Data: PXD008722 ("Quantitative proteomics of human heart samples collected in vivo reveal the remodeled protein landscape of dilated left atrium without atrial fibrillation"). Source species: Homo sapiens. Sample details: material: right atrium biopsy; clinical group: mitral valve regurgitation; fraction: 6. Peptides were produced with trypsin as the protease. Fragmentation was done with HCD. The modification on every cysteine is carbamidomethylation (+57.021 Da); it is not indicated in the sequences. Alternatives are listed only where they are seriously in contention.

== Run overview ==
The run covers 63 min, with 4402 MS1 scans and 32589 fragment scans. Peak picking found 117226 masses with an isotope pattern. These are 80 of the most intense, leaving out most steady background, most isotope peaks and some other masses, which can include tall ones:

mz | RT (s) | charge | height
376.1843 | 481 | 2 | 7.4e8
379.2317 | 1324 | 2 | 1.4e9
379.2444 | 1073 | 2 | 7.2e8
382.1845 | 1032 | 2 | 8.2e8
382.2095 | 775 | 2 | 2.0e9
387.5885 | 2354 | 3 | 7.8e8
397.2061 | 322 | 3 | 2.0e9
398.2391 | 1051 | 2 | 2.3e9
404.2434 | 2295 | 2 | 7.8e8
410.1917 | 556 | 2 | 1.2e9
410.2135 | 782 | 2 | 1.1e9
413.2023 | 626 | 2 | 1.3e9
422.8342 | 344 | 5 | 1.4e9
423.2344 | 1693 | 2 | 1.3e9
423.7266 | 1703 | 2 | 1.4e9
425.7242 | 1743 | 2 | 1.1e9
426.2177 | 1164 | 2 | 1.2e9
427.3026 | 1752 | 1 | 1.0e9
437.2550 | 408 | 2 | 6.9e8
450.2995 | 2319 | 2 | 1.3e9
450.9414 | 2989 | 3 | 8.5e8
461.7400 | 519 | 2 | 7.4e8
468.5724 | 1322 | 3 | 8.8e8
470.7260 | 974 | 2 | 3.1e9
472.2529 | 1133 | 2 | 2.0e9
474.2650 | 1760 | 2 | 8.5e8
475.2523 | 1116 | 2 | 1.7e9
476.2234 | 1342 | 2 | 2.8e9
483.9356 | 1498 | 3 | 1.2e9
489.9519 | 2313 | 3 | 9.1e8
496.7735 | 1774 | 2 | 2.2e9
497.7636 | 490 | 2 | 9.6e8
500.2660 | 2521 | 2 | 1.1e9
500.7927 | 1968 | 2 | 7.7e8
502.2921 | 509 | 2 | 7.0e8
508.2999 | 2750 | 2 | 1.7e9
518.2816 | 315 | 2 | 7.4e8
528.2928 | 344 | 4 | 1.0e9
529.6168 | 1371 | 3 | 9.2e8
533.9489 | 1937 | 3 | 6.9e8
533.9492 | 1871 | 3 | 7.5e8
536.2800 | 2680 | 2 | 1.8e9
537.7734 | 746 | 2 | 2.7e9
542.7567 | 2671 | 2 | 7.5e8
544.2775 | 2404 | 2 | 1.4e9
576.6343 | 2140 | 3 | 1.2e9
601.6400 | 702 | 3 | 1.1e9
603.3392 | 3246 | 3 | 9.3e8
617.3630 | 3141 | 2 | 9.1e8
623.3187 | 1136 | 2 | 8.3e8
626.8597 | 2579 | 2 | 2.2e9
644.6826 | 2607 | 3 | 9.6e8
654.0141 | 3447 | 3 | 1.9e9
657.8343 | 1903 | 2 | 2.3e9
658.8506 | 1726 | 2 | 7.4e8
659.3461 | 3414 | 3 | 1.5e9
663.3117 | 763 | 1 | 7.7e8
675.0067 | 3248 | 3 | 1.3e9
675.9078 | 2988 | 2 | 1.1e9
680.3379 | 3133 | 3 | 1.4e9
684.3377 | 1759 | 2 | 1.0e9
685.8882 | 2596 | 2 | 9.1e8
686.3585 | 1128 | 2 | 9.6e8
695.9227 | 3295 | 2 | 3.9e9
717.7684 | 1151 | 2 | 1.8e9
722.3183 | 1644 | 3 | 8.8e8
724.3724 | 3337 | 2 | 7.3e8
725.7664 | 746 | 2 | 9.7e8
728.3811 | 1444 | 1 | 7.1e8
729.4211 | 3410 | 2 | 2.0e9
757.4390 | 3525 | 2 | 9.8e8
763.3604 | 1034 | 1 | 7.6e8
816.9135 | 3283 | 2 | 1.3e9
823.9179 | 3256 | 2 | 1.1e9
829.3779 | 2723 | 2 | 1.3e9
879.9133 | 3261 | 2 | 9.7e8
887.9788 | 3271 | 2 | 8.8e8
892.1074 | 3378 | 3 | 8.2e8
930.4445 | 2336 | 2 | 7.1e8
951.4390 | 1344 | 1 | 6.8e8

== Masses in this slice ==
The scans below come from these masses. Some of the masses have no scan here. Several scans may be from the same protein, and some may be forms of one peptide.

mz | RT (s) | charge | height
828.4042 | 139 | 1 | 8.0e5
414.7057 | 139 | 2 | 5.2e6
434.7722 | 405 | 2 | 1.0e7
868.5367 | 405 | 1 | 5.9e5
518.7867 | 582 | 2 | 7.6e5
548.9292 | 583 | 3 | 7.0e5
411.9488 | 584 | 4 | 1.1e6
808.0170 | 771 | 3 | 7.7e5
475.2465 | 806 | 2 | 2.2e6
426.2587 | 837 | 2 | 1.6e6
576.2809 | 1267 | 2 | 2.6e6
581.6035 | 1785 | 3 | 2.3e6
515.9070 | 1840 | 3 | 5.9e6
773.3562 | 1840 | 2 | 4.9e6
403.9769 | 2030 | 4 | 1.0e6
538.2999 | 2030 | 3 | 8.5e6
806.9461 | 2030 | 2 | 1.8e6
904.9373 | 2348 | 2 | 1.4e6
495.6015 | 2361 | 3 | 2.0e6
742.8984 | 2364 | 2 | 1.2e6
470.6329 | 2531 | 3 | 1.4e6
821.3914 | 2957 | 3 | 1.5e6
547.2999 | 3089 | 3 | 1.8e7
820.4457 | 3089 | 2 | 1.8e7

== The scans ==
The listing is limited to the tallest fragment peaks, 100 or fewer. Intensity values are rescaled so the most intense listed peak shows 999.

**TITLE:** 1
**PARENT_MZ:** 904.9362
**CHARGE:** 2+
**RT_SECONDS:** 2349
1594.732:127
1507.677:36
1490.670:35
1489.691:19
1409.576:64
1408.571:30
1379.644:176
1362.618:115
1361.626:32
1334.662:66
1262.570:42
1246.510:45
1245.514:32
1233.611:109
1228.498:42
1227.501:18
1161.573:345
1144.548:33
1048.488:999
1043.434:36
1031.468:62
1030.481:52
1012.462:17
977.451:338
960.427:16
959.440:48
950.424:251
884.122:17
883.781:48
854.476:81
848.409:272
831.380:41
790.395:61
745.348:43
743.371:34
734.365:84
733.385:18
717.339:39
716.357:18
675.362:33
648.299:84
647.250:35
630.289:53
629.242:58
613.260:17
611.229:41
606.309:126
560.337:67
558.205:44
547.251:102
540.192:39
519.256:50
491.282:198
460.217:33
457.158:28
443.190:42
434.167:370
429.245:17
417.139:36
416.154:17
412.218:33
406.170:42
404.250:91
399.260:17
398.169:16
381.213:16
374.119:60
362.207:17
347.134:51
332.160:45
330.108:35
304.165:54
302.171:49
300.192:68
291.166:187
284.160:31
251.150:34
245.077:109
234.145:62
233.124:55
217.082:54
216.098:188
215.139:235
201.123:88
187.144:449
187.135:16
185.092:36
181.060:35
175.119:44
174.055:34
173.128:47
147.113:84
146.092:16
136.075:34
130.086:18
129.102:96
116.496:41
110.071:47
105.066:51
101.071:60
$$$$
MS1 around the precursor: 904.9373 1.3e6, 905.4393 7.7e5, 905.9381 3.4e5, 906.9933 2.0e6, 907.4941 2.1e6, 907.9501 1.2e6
Rank 1: TLSQW[+31.9898]IAENQDSLGSK (90%)
Peak labels: 101.071 is Imm-Q | 129.102 is y1-H2O | 130.086 is y1-NH3 | 147.113 is y1 | 173.128 is int(LS-CO) | 187.144 is a2 | 201.123 is int(LS) | 215.139 is b2 | 216.098 is int(SQ) | 234.145 is y2 | 284.160 is b3-H2O | 291.166 is y3 | 302.171 is b3 | 304.165 is int(W[+31.9898]I-CO) | 332.160 is int(W[+31.9898]I) | 347.134 is int(QW[+31.9898]) | 404.250 is y4 | 412.218 is b4-H2O | 416.154 is int(SQW[+31.9898]-H2O) | 434.167 is int(SQW[+31.9898]) | 443.190 is int(AENQ) | 460.217 is int(QW[+31.9898]I) | 491.282 is y5 | 547.251 is int(LSQW[+31.9898]) | 606.309 is y6 | 630.289 is b5-H2O | 648.299 is b5 | 716.357 is y7-H2O | 717.339 is y7-NH3 | 734.365 is y7 | 743.371 is b6-H2O | 745.348 is y13-H2O++ | 831.380 is y8-NH3 | 848.409 is y8 | 959.440 is y9-H2O | 960.427 is y9-NH3 | 977.451 is y9 | 1030.481 is y10-H2O | 1031.468 is y10-NH3 | 1048.488 is y10 | 1144.548 is y11-NH3 | 1161.573 is y11 | 1361.626 is y12-H2O | 1362.618 is y12-NH3 | 1379.644 is y12 | 1489.691 is y13-H2O | 1490.670 is y13-NH3 | 1594.732 is y14

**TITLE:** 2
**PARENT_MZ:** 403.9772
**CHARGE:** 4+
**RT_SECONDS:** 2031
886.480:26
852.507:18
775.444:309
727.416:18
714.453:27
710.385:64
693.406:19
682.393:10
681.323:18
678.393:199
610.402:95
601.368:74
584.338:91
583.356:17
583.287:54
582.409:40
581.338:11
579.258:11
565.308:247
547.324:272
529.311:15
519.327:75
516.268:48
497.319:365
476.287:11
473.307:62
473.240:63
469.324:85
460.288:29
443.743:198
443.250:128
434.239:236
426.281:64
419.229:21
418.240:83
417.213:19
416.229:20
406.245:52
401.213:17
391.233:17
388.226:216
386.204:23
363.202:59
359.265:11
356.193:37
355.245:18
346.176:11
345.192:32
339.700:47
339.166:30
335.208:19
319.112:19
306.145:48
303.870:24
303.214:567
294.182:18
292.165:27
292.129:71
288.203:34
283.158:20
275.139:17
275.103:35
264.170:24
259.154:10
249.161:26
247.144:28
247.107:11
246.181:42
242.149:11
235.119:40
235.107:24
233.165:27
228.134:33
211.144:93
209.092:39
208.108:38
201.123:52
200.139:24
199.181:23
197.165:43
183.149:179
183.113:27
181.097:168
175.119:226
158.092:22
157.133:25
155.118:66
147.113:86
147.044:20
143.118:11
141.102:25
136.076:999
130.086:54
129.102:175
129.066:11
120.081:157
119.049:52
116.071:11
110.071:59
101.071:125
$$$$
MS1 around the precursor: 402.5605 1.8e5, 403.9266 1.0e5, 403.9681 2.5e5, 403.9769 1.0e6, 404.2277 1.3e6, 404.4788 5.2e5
Rank 1: KYAALYQPLFDKR (99%)
Peak labels: 101.071 is Imm-Q | 120.081 is Imm-F | 136.076 is Imm-Y | 158.092 is y1-NH3 | 175.119 is y1 | 183.149 is int(PL-CO) | 211.144 is int(PL) | 235.107 is int(YA) | 259.154 is y6+++ | 264.170 is a2 | 275.139 is b2-NH3 | 283.158 is y4++ | 292.129 is int(YQ) | 292.165 is b2 | 303.214 is y2 | 306.145 is int(YAA) | 335.208 is a3 | 339.700 is y5++ | 345.192 is b3-H2O | 346.176 is b3-NH3 | 356.193 is y8+++ | 363.202 is b3 | 388.226 is y6++ | 401.213 is y3-NH3 | 406.245 is a4 | 416.229 is b4-H2O | 417.213 is b4-NH3 | 418.240 is y3 | 419.229 is int(YAAL) | 434.239 is b4 | 443.250 is y7-H2O++ | 443.743 is y7-NH3++ | 473.240 is int(PLFD) | 519.327 is a5 | 529.311 is b5-H2O | 547.324 is b5 | 565.308 is y4 | 678.393 is y5 | 682.393 is a6 | 710.385 is b6 | 775.444 is y6 | 886.480 is y7-NH3

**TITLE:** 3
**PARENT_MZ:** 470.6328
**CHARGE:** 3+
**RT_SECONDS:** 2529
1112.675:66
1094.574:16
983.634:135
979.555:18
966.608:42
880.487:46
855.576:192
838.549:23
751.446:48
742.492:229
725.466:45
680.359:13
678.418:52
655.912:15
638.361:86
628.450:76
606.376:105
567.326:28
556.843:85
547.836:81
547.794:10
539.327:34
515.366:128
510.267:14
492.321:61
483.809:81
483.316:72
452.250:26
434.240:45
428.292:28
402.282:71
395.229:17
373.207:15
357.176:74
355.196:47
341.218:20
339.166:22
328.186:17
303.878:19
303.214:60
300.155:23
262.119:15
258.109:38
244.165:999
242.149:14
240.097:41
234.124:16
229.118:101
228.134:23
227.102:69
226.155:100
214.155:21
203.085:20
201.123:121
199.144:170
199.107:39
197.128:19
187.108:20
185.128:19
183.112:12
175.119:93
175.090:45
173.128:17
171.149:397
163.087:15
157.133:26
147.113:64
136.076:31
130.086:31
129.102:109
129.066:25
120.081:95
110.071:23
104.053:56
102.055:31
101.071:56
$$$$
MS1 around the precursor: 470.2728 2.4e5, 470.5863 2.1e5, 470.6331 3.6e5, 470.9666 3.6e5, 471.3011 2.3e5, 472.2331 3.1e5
Rank 1: VVVEQLNLLVKR (99%)
Peak labels: 101.071 is Imm-Q | 102.055 is Imm-E | 171.149 is a2 | 175.119 is y1 | 199.144 is b2 | 201.123 is int(VE-CO) | 214.155 is int(QL-CO) | 228.134 is int(LN) | 229.118 is int(VE) | 240.097 is int(EQ-H2O) | 242.149 is int(QL) | 258.109 is int(EQ) | 303.214 is y2 | 328.186 is int(VVE) | 339.166 is int(VEQ-H2O) | 341.218 is int(LNL) | 357.176 is int(VEQ) | 402.282 is y3 | 428.292 is y7++ | 483.809 is y8-NH3++ | 492.321 is y8++ | 515.366 is y4 | 547.836 is y9-H2O++ | 556.843 is y9++ | 606.376 is y10++ | 628.450 is y5 | 655.912 is y11++ | 725.466 is y6-NH3 | 742.492 is y6 | 838.549 is y7-NH3 | 855.576 is y7 | 966.608 is y8-NH3 | 983.634 is y8 | 1112.675 is y9

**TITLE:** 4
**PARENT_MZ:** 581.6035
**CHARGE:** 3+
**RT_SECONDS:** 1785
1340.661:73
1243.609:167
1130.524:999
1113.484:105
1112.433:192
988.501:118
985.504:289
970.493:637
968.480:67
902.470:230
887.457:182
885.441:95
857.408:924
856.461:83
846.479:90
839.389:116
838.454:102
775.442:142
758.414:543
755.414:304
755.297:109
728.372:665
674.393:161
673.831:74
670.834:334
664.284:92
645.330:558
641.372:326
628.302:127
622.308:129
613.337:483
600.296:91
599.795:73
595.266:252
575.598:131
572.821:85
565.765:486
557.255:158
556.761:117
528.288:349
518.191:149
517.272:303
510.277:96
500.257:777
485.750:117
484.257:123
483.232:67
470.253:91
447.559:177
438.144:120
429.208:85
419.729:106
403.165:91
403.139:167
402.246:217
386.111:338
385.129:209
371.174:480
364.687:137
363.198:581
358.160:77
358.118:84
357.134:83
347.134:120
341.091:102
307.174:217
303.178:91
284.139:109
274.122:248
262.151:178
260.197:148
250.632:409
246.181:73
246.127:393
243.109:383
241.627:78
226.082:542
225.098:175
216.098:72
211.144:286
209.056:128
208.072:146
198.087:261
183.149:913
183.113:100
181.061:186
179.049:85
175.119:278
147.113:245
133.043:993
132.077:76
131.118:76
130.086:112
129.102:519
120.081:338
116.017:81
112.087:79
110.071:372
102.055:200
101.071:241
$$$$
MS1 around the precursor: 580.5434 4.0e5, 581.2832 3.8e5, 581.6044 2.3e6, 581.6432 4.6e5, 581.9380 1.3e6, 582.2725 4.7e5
Rank 1: QNCPICLEDIHTSR (99%)
Peak labels: 101.071 is a1 | 102.055 is Imm-E | 110.071 is Imm-H | 112.087 is Imm-R-NH3 | 133.043 is Imm-C(cam) | 175.119 is y1 | 183.149 is int(PI-CO) | 211.144 is int(PI) | 225.098 is b2-H2O | 226.082 is b2-NH3 | 241.627 is y4-H2O++ | 243.109 is b2 | 246.127 is int(IC-CO) | 250.632 is y4++ | 262.151 is y2 | 274.122 is int(IC) | 307.174 is y5++ | 358.160 is int(LED) | 363.198 is y3 | 364.687 is y6++ | 371.174 is int(CPI) | 385.129 is b3-H2O | 386.111 is b3-NH3 | 403.139 is b3 | 403.165 is int(CLE) | 429.208 is y7++ | 447.559 is y11+++ | 483.232 is y4-NH3 | 484.257 is int(PICL) | 485.750 is y8++ | 500.257 is y4 | 518.191 is int(CLED) | 556.761 is y9-H2O++ | 557.255 is y9-NH3++ | 565.765 is y9++ | 575.598 is precursor-H2O+++ | 595.266 is b5-H2O | 613.337 is y5 | 622.308 is y10++ | 670.834 is y11++ | 728.372 is y6 | 755.297 is b6-H2O | 857.408 is y7 | 970.493 is y8 | 1130.524 is y9 | 1243.609 is y10 | 1340.661 is y11

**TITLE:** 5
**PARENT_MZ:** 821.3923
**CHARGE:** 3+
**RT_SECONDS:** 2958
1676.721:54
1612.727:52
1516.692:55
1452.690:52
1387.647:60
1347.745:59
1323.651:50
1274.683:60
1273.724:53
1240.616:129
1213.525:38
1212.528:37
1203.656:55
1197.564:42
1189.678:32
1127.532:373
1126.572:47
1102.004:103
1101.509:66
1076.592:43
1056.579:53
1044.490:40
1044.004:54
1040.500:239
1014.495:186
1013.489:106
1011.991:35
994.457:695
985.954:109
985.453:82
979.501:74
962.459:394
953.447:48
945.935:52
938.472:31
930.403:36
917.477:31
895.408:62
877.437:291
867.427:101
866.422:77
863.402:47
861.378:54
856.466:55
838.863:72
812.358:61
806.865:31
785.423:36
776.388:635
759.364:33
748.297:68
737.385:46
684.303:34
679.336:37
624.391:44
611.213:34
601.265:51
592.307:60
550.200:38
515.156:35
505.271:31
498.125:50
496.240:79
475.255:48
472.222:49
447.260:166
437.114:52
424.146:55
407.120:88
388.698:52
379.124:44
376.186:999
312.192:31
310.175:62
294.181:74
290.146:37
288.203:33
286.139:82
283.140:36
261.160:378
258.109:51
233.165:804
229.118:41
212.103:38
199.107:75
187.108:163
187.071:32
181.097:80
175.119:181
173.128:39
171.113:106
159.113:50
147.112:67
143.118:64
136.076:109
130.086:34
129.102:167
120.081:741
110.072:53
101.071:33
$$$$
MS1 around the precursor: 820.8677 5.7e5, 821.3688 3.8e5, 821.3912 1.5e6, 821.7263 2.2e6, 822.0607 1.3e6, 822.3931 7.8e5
Rank 1: FIDVPTLCEM[+15.9949]LSYTPSSSKDR (99%)
Peak labels: 120.081 is Imm-F | 136.076 is Imm-Y | 171.113 is int(PT-CO) | 175.119 is y1 | 181.097 is int(PT-H2O) | 199.107 is int(PT) | 229.118 is int(ID) | 233.165 is a2 | 261.160 is b2 | 286.139 is int(TPS) | 290.146 is y2 | 294.181 is int(PTL-H2O) | 312.192 is int(PTL) | 376.186 is b3 | 388.698 is y7++ | 437.114 is int(CEM[+15.9949]) | 447.260 is a4 | 472.222 is int(PTLC) | 475.255 is b4 | 505.271 is y4 | 550.200 is int(LCEM[+15.9949]) | 592.307 is y5 | 601.265 is int(PTLCE) | 679.336 is y6 | 748.297 is int(PTLCEM[+15.9949]) | 759.364 is y7-NH3 | 776.388 is y7 | 806.865 is y14-CH4SO++ | 838.863 is y14++ | 877.437 is y8 | 895.408 is y15++ | 945.935 is y16++ | 962.459 is y17-CH4SO++ | 985.453 is y17-H2O++ | 985.954 is y17-NH3++ | 994.457 is y17++ | 1040.500 is y9 | 1101.509 is y19++ | 1102.004 is y19++ M+1 | 1127.532 is y10 | 1240.616 is y11 | 1323.651 is y12-CH4SO | 1387.647 is y12 | 1452.690 is y13-CH4SO | 1516.692 is y13 | 1612.727 is y14-CH4SO | 1676.721 is y14

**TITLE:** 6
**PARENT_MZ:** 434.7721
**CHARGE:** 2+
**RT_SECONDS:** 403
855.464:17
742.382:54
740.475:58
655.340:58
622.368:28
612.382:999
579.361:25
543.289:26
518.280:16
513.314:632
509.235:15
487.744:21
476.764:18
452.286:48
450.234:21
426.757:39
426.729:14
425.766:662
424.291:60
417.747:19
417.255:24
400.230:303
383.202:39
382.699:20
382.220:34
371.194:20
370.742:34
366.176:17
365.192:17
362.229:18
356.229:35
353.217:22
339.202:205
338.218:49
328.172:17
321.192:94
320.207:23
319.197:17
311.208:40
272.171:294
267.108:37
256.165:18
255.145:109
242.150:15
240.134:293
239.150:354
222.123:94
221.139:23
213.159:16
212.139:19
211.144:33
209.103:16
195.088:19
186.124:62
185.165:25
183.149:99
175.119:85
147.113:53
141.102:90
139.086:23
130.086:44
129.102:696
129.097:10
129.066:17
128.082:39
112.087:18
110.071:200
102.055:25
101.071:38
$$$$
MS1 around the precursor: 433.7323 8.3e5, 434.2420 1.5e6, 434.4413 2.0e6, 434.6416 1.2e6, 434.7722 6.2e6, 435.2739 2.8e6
Rank 1: QKVIQPR (99%)
Peak labels: 101.071 is a1 | 112.087 is Imm-R-NH3 | 175.119 is y1 | 185.165 is int(VI-CO) | 213.159 is int(VI) | 239.150 is b2-H2O | 240.134 is b2-NH3 | 242.150 is int(IQ) | 255.145 is y2-NH3 | 272.171 is y2 | 338.218 is b3-H2O | 339.202 is b3-NH3 | 356.229 is b3 | 362.229 is y6-NH3++ | 370.742 is y6++ | 382.220 is y3-H2O | 383.202 is y3-NH3 | 400.230 is y3 | 425.766 is precursor-H2O++ | 452.286 is b4-NH3 | 513.314 is y4 | 579.361 is b5-H2O | 612.382 is y5 | 740.475 is y6

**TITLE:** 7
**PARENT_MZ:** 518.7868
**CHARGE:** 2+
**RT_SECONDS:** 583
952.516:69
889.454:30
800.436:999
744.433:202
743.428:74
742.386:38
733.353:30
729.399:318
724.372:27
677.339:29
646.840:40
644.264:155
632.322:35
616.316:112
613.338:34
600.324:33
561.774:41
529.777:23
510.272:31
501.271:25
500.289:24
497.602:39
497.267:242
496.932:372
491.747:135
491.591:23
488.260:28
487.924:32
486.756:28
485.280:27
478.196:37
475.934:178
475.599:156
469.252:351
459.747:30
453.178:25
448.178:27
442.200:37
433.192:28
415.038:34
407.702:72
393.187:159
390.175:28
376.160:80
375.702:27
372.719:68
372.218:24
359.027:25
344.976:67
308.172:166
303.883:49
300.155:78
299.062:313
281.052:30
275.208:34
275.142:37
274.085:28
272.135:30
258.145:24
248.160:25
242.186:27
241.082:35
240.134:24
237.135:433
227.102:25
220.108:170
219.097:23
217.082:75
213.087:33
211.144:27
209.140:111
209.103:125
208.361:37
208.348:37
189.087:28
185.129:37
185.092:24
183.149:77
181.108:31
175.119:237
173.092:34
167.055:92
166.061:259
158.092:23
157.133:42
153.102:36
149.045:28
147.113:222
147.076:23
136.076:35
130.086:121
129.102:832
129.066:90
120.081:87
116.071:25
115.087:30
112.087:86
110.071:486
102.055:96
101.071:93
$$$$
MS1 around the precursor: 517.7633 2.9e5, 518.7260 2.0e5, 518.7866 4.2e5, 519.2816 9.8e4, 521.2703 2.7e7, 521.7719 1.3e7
Rank 1: VHALNNVNR (80%) / none of these (20%)
Peak labels: 110.071 is Imm-H | 112.087 is Imm-R-NH3 | 158.092 is y1-NH3 | 175.119 is y1 | 209.140 is a2 | 237.135 is b2 | 272.135 is y2-NH3 | 308.172 is b3 | 469.252 is y8++ | 510.272 is precursor-NH3++ | 616.316 is y5 | 632.322 is b6-NH3 | 729.399 is y6 | 800.436 is y7

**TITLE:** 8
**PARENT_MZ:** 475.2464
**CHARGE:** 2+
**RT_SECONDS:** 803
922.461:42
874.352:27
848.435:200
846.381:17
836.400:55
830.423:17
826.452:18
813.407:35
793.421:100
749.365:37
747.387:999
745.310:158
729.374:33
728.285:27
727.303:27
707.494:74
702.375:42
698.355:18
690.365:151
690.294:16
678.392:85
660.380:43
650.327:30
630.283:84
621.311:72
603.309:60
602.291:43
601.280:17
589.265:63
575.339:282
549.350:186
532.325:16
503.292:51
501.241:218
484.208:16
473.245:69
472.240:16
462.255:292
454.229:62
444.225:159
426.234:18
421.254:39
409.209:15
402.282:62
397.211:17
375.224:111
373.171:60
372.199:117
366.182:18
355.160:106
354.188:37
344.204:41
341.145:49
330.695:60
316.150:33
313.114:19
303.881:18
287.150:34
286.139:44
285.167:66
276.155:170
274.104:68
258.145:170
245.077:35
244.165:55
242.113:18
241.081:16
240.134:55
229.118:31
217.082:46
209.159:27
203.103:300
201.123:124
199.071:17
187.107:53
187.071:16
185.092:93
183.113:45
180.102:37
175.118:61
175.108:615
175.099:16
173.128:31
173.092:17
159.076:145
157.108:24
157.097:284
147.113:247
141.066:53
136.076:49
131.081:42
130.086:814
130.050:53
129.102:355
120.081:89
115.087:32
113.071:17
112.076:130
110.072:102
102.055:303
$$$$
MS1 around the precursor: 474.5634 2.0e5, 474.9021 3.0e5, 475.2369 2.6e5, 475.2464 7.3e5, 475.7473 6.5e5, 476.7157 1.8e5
Rank 1: TTGDISVEK (99%)
Peak labels: 102.055 is Imm-E | 129.102 is y1-H2O | 130.086 is y1-NH3 | 131.081 is int(TG-CO) | 141.066 is int(TG-H2O) | 147.113 is y1 | 159.076 is int(TG) | 173.128 is int(IS-CO) | 175.108 is a2 | 183.113 is int(IS-H2O) | 185.092 is b2-H2O | 187.107 is int(SV) | 201.123 is int(IS) | 203.103 is b2 | 229.118 is int(DI) | 242.113 is b3-H2O | 258.145 is y2-H2O | 274.104 is int(TGD) | 276.155 is y2 | 286.139 is int(GDI) | 316.150 is int(DIS) | 373.171 is int(GDIS) | 375.224 is y3 | 462.255 is y4 | 575.339 is y5 | 690.365 is y6 | 729.374 is y7-H2O | 747.387 is y7 | 830.423 is y8-H2O | 848.435 is y8

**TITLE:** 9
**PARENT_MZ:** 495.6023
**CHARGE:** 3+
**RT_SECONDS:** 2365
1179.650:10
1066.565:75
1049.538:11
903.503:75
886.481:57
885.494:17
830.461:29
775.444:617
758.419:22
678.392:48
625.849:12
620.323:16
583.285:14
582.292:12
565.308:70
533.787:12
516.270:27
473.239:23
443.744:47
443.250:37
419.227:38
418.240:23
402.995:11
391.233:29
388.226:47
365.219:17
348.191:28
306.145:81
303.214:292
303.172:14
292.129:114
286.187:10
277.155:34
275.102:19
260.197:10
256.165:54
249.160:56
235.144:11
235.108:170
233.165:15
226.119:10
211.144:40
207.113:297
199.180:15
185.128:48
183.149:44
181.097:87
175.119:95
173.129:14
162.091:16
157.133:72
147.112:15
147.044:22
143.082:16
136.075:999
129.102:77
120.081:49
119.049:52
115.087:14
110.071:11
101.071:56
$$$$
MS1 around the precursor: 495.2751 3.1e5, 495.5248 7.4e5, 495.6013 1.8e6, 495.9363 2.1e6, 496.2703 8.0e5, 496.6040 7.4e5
Against scan 2, this peptide measures about 128.09 Da lighter. Shared peaks include scan 2's y1, y2, y3, y4, y5, y6 and y6++. Shifted by that mass: scan 2's b3 to 235.108 (b2 here), b4 to 306.145 (b3 here), b5 to 419.227 (b4 here), b6 to 582.292 (b5 here).
Rank 1: YAALYQPLFDKR (99%)
Peak labels: 101.071 is Imm-Q | 115.087 is int(AA-CO) | 120.081 is Imm-F | 136.075 is Imm-Y | 143.082 is int(AA) | 157.133 is int(AL-CO) | 175.119 is y1 | 183.149 is int(PL-CO) | 185.128 is int(AL) | 207.113 is a2 | 211.144 is int(PL) | 226.119 is int(QP) | 235.108 is b2 | 249.160 is int(LY-CO) | 256.165 is int(AAL) | 277.155 is int(LY) | 286.187 is y2-NH3 | 292.129 is int(YQ) | 303.214 is y2 | 306.145 is b3 | 348.191 is int(ALY) | 388.226 is y6++ | 391.233 is a4 | 418.240 is y3 | 419.227 is b4 | 443.250 is y7-H2O++ | 443.744 is y7-NH3++ | 473.239 is int(PLFD) | 533.787 is y8++ | 565.308 is y4 | 582.292 is b5 | 625.849 is y10++ | 678.392 is y5 | 758.419 is y6-NH3 | 775.444 is y6 | 885.494 is y7-H2O | 886.481 is y7-NH3 | 903.503 is y7 | 1049.538 is b9-H2O | 1066.565 is y8 | 1179.650 is y9

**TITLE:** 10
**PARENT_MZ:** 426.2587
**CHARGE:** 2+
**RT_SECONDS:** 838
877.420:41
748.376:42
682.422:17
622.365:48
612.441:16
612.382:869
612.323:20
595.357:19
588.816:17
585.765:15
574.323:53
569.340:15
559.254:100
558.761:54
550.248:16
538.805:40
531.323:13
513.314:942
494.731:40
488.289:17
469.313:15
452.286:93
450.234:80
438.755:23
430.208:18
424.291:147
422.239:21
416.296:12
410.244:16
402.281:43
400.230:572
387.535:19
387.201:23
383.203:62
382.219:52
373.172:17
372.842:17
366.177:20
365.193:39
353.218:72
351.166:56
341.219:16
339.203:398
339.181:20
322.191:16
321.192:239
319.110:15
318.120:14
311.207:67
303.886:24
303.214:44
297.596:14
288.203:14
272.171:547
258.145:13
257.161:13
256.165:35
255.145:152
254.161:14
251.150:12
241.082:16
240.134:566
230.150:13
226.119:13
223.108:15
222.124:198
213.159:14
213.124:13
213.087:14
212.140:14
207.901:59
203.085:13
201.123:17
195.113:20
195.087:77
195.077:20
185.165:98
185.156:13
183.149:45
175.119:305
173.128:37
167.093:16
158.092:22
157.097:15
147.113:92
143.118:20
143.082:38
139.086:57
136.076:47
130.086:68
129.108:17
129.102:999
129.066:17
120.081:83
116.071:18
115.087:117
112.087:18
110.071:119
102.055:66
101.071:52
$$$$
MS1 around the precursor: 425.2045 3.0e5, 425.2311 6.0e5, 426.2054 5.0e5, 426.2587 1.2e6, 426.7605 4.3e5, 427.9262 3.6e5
Compared with scan 6, the neutral mass is about 17.03 Da lighter. The peaks in common include that scan's y1, y2, y3, y4 and y5. Moved by the same mass: scan 6's b3 to 339.203.
Rank 1: [-17.0265]-QKVIQPR (99%)
Peak labels: 101.071 is Imm-Q | 112.087 is Imm-R-NH3 | 158.092 is y1-NH3 | 175.119 is y1 | 185.165 is int(VI-CO) | 212.140 is a2 | 213.159 is int(VI) | 222.124 is b2-H2O | 223.108 is b2-NH3 | 226.119 is int(QP) | 240.134 is b2 | 254.161 is y2-H2O | 255.145 is y2-NH3 | 257.161 is y4++ | 272.171 is y2 | 311.207 is a3 | 321.192 is b3-H2O | 339.203 is b3 | 341.219 is int(VIQ) | 382.219 is y3-H2O | 383.203 is y3-NH3 | 400.230 is y3 | 424.291 is a4 | 452.286 is b4 | 469.313 is int(KVIQ) | 513.314 is y4 | 595.357 is y5-NH3 | 612.382 is y5

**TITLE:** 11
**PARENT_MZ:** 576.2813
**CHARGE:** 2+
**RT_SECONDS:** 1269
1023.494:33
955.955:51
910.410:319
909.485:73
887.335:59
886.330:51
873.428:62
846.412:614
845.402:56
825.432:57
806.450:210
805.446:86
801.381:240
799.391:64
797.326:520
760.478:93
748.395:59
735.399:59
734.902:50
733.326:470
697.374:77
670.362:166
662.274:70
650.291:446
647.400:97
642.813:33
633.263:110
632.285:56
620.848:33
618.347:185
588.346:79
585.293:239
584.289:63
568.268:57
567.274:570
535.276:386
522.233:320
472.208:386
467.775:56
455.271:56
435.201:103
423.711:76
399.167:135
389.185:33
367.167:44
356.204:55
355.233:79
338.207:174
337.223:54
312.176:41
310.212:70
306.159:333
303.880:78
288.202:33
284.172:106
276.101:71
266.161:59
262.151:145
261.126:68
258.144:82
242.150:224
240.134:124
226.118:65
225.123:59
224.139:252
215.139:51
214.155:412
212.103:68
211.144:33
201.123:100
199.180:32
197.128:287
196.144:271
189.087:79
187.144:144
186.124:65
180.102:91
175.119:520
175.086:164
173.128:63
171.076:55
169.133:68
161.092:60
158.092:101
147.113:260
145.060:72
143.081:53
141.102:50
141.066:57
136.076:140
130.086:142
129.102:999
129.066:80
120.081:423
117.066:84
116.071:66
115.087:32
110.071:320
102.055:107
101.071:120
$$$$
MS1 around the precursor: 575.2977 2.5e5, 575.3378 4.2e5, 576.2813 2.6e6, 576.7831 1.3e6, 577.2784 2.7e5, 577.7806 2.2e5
Rank 1: QLIM[+15.9949]QSEMR (99%)
Peak labels: 101.071 is a1 | 102.055 is Imm-E | 158.092 is y1-NH3 | 175.119 is y1 | 214.155 is a2 | 224.139 is b2-H2O | 225.123 is b2-NH3 | 242.150 is b2 | 306.159 is y2 | 337.223 is b3-H2O | 338.207 is b3-NH3 | 355.233 is b3 | 367.167 is y6-CH4SO++ | 389.185 is int(IM[+15.9949]Q) | 399.167 is y6++ | 435.201 is y3 | 522.233 is y4 | 567.274 is precursor-H2O++ | 632.285 is y5-H2O | 633.263 is y5-NH3 | 650.291 is y5 | 733.326 is y6-CH4SO | 797.326 is y6 | 846.412 is y7-CH4SO | 910.410 is y7 | 1023.494 is y8

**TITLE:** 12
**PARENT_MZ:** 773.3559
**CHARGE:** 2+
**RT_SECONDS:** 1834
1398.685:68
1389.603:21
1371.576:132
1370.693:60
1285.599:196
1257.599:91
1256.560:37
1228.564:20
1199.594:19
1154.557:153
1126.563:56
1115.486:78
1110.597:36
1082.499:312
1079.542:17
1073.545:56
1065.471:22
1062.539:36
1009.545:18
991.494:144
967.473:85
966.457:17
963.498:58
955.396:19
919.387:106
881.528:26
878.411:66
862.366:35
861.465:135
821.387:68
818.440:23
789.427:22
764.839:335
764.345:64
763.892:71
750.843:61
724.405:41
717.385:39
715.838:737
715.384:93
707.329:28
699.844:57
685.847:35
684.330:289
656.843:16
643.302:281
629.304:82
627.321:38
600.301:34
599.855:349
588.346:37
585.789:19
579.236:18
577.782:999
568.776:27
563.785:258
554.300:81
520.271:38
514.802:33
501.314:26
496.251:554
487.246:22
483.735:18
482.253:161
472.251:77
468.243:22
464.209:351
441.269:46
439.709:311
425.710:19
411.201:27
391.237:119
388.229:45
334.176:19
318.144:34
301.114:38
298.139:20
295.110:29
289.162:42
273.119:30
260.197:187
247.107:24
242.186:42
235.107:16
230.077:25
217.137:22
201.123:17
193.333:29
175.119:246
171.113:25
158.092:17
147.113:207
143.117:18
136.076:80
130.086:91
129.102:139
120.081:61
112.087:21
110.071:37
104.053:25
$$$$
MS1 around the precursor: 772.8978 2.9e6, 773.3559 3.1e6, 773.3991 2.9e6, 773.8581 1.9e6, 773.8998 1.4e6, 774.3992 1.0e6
Rank 1: DGGALGRGPWDSSDR (99%)
Peak labels: 112.087 is Imm-R-NH3 | 158.092 is y1-NH3 | 175.119 is y1 | 230.077 is b3 | 273.119 is y2-NH3 | 301.114 is b4 | 464.209 is y4 | 579.236 is y5 | 627.321 is b7 | 707.329 is y14-NH3++ | 715.838 is y14++ | 764.345 is precursor-H2O++ | 764.839 is precursor-NH3++ | 862.366 is y7 | 919.387 is y8 | 967.473 is b10 | 1065.471 is b11-NH3 | 1082.499 is b11 | 1115.486 is y10-NH3 | 1228.564 is y11-NH3 | 1256.560 is b13
Further peaks fit a co-eluting peptide: DSLRPDHGLYMIK, 2+, precursor 772.90. Ions: 147.113 is y1 | 260.197 is y2 | 391.237 is y3 | 472.251 is b4 | 554.300 is y4 | 684.330 is b6 | 724.405 is y6 | 821.387 is b7 | 861.465 is y7 | 878.411 is b8 | 991.494 is b9 | 1073.545 is y9 | 1154.557 is b10 | 1285.599 is b11 | 1398.685 is b12

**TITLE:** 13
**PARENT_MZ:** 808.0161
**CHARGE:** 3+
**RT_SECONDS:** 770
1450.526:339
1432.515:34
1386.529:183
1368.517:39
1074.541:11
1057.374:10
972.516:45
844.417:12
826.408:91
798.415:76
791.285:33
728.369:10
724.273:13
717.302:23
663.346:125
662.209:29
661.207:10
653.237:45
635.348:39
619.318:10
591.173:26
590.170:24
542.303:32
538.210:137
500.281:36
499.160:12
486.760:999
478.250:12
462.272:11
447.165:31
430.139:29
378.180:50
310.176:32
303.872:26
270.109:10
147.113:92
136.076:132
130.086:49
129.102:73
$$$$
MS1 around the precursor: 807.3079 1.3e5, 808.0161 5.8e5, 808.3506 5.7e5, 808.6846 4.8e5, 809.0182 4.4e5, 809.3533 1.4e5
Rank 1: not identified

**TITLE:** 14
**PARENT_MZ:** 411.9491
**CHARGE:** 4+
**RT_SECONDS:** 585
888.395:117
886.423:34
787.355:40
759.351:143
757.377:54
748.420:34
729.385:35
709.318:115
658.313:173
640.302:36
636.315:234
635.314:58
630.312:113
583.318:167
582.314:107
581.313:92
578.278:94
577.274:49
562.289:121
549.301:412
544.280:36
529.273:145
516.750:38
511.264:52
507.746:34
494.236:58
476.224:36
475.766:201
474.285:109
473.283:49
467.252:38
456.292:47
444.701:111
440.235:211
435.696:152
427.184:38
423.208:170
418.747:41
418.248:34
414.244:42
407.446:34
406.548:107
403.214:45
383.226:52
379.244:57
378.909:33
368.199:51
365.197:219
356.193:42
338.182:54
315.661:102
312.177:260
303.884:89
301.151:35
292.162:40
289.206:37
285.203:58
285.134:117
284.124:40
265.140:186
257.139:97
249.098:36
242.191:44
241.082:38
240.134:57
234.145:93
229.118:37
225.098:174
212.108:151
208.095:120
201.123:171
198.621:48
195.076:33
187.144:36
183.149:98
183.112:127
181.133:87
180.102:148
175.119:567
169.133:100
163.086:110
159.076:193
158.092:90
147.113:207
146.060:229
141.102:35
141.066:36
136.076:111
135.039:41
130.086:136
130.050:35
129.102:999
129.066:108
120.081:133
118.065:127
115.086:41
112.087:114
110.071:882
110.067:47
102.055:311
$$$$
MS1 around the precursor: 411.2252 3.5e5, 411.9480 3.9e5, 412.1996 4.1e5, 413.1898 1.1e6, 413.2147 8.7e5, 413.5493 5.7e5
Rank 1: RKEDEVEEW[+3.9949]QHR (90%)
Peak labels: 102.055 is Imm-E | 110.071 is Imm-H | 112.087 is Imm-R-NH3 | 158.092 is y1-NH3 | 175.119 is y1 | 198.621 is b3-H2O++ | 212.108 is y3-NH3++ | 265.140 is b4++ | 285.203 is b2 | 312.177 is y2 | 315.661 is y4++ | 407.446 is precursor-H2O++++ | 414.244 is b3 | 423.208 is y3-NH3 | 435.696 is y6-H2O++ | 440.235 is y3 | 444.701 is y6++ | 494.236 is y7++ | 511.264 is b4-H2O | 529.273 is b4 | 630.312 is y4 | 640.302 is b5-H2O | 658.313 is b5 | 729.385 is a6 | 757.377 is b6 | 759.351 is y5 | 886.423 is b7 | 888.395 is y6

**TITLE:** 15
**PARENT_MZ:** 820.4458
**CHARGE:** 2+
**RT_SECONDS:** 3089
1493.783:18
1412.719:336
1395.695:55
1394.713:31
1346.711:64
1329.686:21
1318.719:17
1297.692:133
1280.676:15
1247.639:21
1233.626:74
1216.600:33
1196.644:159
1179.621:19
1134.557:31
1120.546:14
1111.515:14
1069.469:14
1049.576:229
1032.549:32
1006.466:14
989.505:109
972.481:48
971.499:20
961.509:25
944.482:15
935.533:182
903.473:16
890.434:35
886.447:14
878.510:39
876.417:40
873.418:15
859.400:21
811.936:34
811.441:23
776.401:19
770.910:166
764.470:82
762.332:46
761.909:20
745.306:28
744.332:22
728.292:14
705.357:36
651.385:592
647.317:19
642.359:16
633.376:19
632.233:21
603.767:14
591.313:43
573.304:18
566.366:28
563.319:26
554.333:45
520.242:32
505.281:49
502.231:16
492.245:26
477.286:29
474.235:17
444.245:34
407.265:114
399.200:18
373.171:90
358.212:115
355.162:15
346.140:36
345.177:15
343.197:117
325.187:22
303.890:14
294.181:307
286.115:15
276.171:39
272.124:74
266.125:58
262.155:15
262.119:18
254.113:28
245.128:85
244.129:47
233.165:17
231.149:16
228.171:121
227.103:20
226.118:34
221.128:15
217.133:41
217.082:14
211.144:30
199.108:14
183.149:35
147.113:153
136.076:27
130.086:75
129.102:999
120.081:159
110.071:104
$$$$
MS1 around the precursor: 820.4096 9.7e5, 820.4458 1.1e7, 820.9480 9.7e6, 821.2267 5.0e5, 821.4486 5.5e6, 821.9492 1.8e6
Rank 1: VKDTFNGNLPFLFK (99%)
Peak labels: 120.081 is Imm-F | 129.102 is y1-H2O | 130.086 is y1-NH3 | 147.113 is y1 | 211.144 is b2-NH3 | 217.082 is int(DT) | 217.133 is int(PF-CO) | 228.171 is b2 | 244.129 is int(KD) | 245.128 is int(PF) | 262.119 is int(FN) | 276.171 is y2-H2O | 286.115 is int(NGN) | 294.181 is y2 | 325.187 is b3-H2O | 343.197 is b3 | 345.177 is int(KDT) | 358.212 is int(LPF) | 399.200 is int(NGNL) | 407.265 is y3 | 444.245 is b4 | 492.245 is int(KDTF) | 505.281 is int(PFLF) | 554.333 is y4 | 563.319 is a5 | 573.304 is b5-H2O | 591.313 is b5 | 651.385 is y5 | 705.357 is b6 | 761.909 is y13-H2O++ | 764.470 is y6 | 770.910 is y13++ | 811.441 is precursor-H2O++ | 811.936 is precursor-NH3++ | 859.400 is b8-NH3 | 876.417 is b8 | 878.510 is y7 | 935.533 is y8 | 961.509 is a9 | 971.499 is b9-H2O | 972.481 is b9-NH3 | 989.505 is b9 | 1032.549 is y9-NH3 | 1049.576 is y9 | 1179.621 is y10-NH3 | 1196.644 is y10 | 1216.600 is b11-NH3 | 1233.626 is b11 | 1280.676 is y11-NH3 | 1297.692 is y11 | 1318.719 is a12 | 1329.686 is b12-NH3 | 1346.711 is b12 | 1394.713 is y12-H2O | 1395.695 is y12-NH3 | 1412.719 is y12 | 1493.783 is b13

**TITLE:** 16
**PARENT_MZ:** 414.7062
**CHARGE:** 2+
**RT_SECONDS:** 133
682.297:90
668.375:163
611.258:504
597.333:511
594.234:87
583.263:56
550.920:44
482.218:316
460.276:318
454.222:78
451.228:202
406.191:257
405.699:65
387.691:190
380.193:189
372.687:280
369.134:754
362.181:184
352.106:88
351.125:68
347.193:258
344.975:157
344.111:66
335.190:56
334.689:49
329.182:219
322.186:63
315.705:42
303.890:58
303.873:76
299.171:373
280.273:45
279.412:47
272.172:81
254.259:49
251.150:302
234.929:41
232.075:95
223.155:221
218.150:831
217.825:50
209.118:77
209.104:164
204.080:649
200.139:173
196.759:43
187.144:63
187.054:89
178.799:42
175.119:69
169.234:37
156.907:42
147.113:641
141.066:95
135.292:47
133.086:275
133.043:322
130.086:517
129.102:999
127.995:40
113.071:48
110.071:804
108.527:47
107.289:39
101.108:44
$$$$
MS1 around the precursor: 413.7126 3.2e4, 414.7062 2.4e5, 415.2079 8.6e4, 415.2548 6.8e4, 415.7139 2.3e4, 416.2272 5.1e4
Rank 1: CAHIEAK (99%)
Peak labels: 101.108 is Imm-K | 110.071 is Imm-H | 129.102 is y1-H2O | 130.086 is y1-NH3 | 133.043 is a1 | 147.113 is y1 | 200.139 is y2-H2O | 204.080 is a2 | 209.104 is int(AH) | 218.150 is y2 | 223.155 is int(HI-CO) | 232.075 is b2 | 251.150 is int(HI) | 299.171 is y5++ | 322.186 is int(AHI) | 329.182 is y3-H2O | 334.689 is y6++ | 347.193 is y3 | 351.125 is b3-H2O | 362.181 is int(HIE-H2O) | 369.134 is b3 | 380.193 is int(HIE) | 405.699 is precursor-H2O++ | 406.191 is precursor-NH3++ | 451.228 is int(AHIE) | 454.222 is a4 | 460.276 is y4 | 482.218 is b4 | 583.263 is a5 | 597.333 is y5 | 611.258 is b5 | 668.375 is y6 | 682.297 is b6

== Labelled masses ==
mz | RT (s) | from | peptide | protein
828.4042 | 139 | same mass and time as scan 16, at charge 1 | CAHIEAK | NAP1L4
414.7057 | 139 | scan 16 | CAHIEAK | NAP1L4
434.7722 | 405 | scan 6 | QKVIQPR | TMLHE
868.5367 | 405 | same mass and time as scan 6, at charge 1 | QKVIQPR | TMLHE
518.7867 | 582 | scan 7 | VHALNNVNR (uncertain) | UTRN, if the peptide is right
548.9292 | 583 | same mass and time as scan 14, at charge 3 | RKEDEVEEW[+3.9949]QHR | EZR
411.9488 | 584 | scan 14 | RKEDEVEEW[+3.9949]QHR | EZR
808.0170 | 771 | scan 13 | unknown | -
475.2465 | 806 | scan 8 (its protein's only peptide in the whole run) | TTGDISVEK | PKN1 (rests on one peptide)
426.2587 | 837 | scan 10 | [-17.0265]-QKVIQPR | TMLHE
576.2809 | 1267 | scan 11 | QLIM[+15.9949]QSEMR | PLGRKT
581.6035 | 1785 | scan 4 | QNCPICLEDIHTSR | RCHY1
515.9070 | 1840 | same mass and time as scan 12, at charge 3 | DGGALGRGPWDSSDR | NPPA
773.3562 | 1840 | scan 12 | DGGALGRGPWDSSDR | NPPA
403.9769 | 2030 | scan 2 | KYAALYQPLFDKR | NAP1L4
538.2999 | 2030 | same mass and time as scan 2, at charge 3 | KYAALYQPLFDKR | NAP1L4
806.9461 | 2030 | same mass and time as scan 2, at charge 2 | KYAALYQPLFDKR | NAP1L4
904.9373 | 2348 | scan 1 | TLSQW[+31.9898]IAENQDSLGSK | MPI
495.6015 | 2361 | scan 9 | YAALYQPLFDKR | NAP1L4
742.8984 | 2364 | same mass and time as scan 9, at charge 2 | YAALYQPLFDKR | NAP1L4
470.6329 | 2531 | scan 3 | VVVEQLNLLVKR | MPI
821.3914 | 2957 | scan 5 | FIDVPTLCEM[+15.9949]LSYTPSSSKDR | MPI
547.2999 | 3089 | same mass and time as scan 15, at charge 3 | VKDTFNGNLPFLFK | MPI
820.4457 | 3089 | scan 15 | VKDTFNGNLPFLFK | MPI

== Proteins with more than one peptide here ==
- Scans 1, 3, 5 and 15: 4 peptides of Mannose-6-phosphate isomerase (MPI, P34949). These scans cover residues 70-99, 208-219 and 302-322 of its 423 residues.
- Scans 2, 9 and 16: 3 peptides of Nucleosome assembly protein 1-like 4 (NAP1L4, Q99733). These scans cover residues 77-83 and 94-106 of its 375 residues.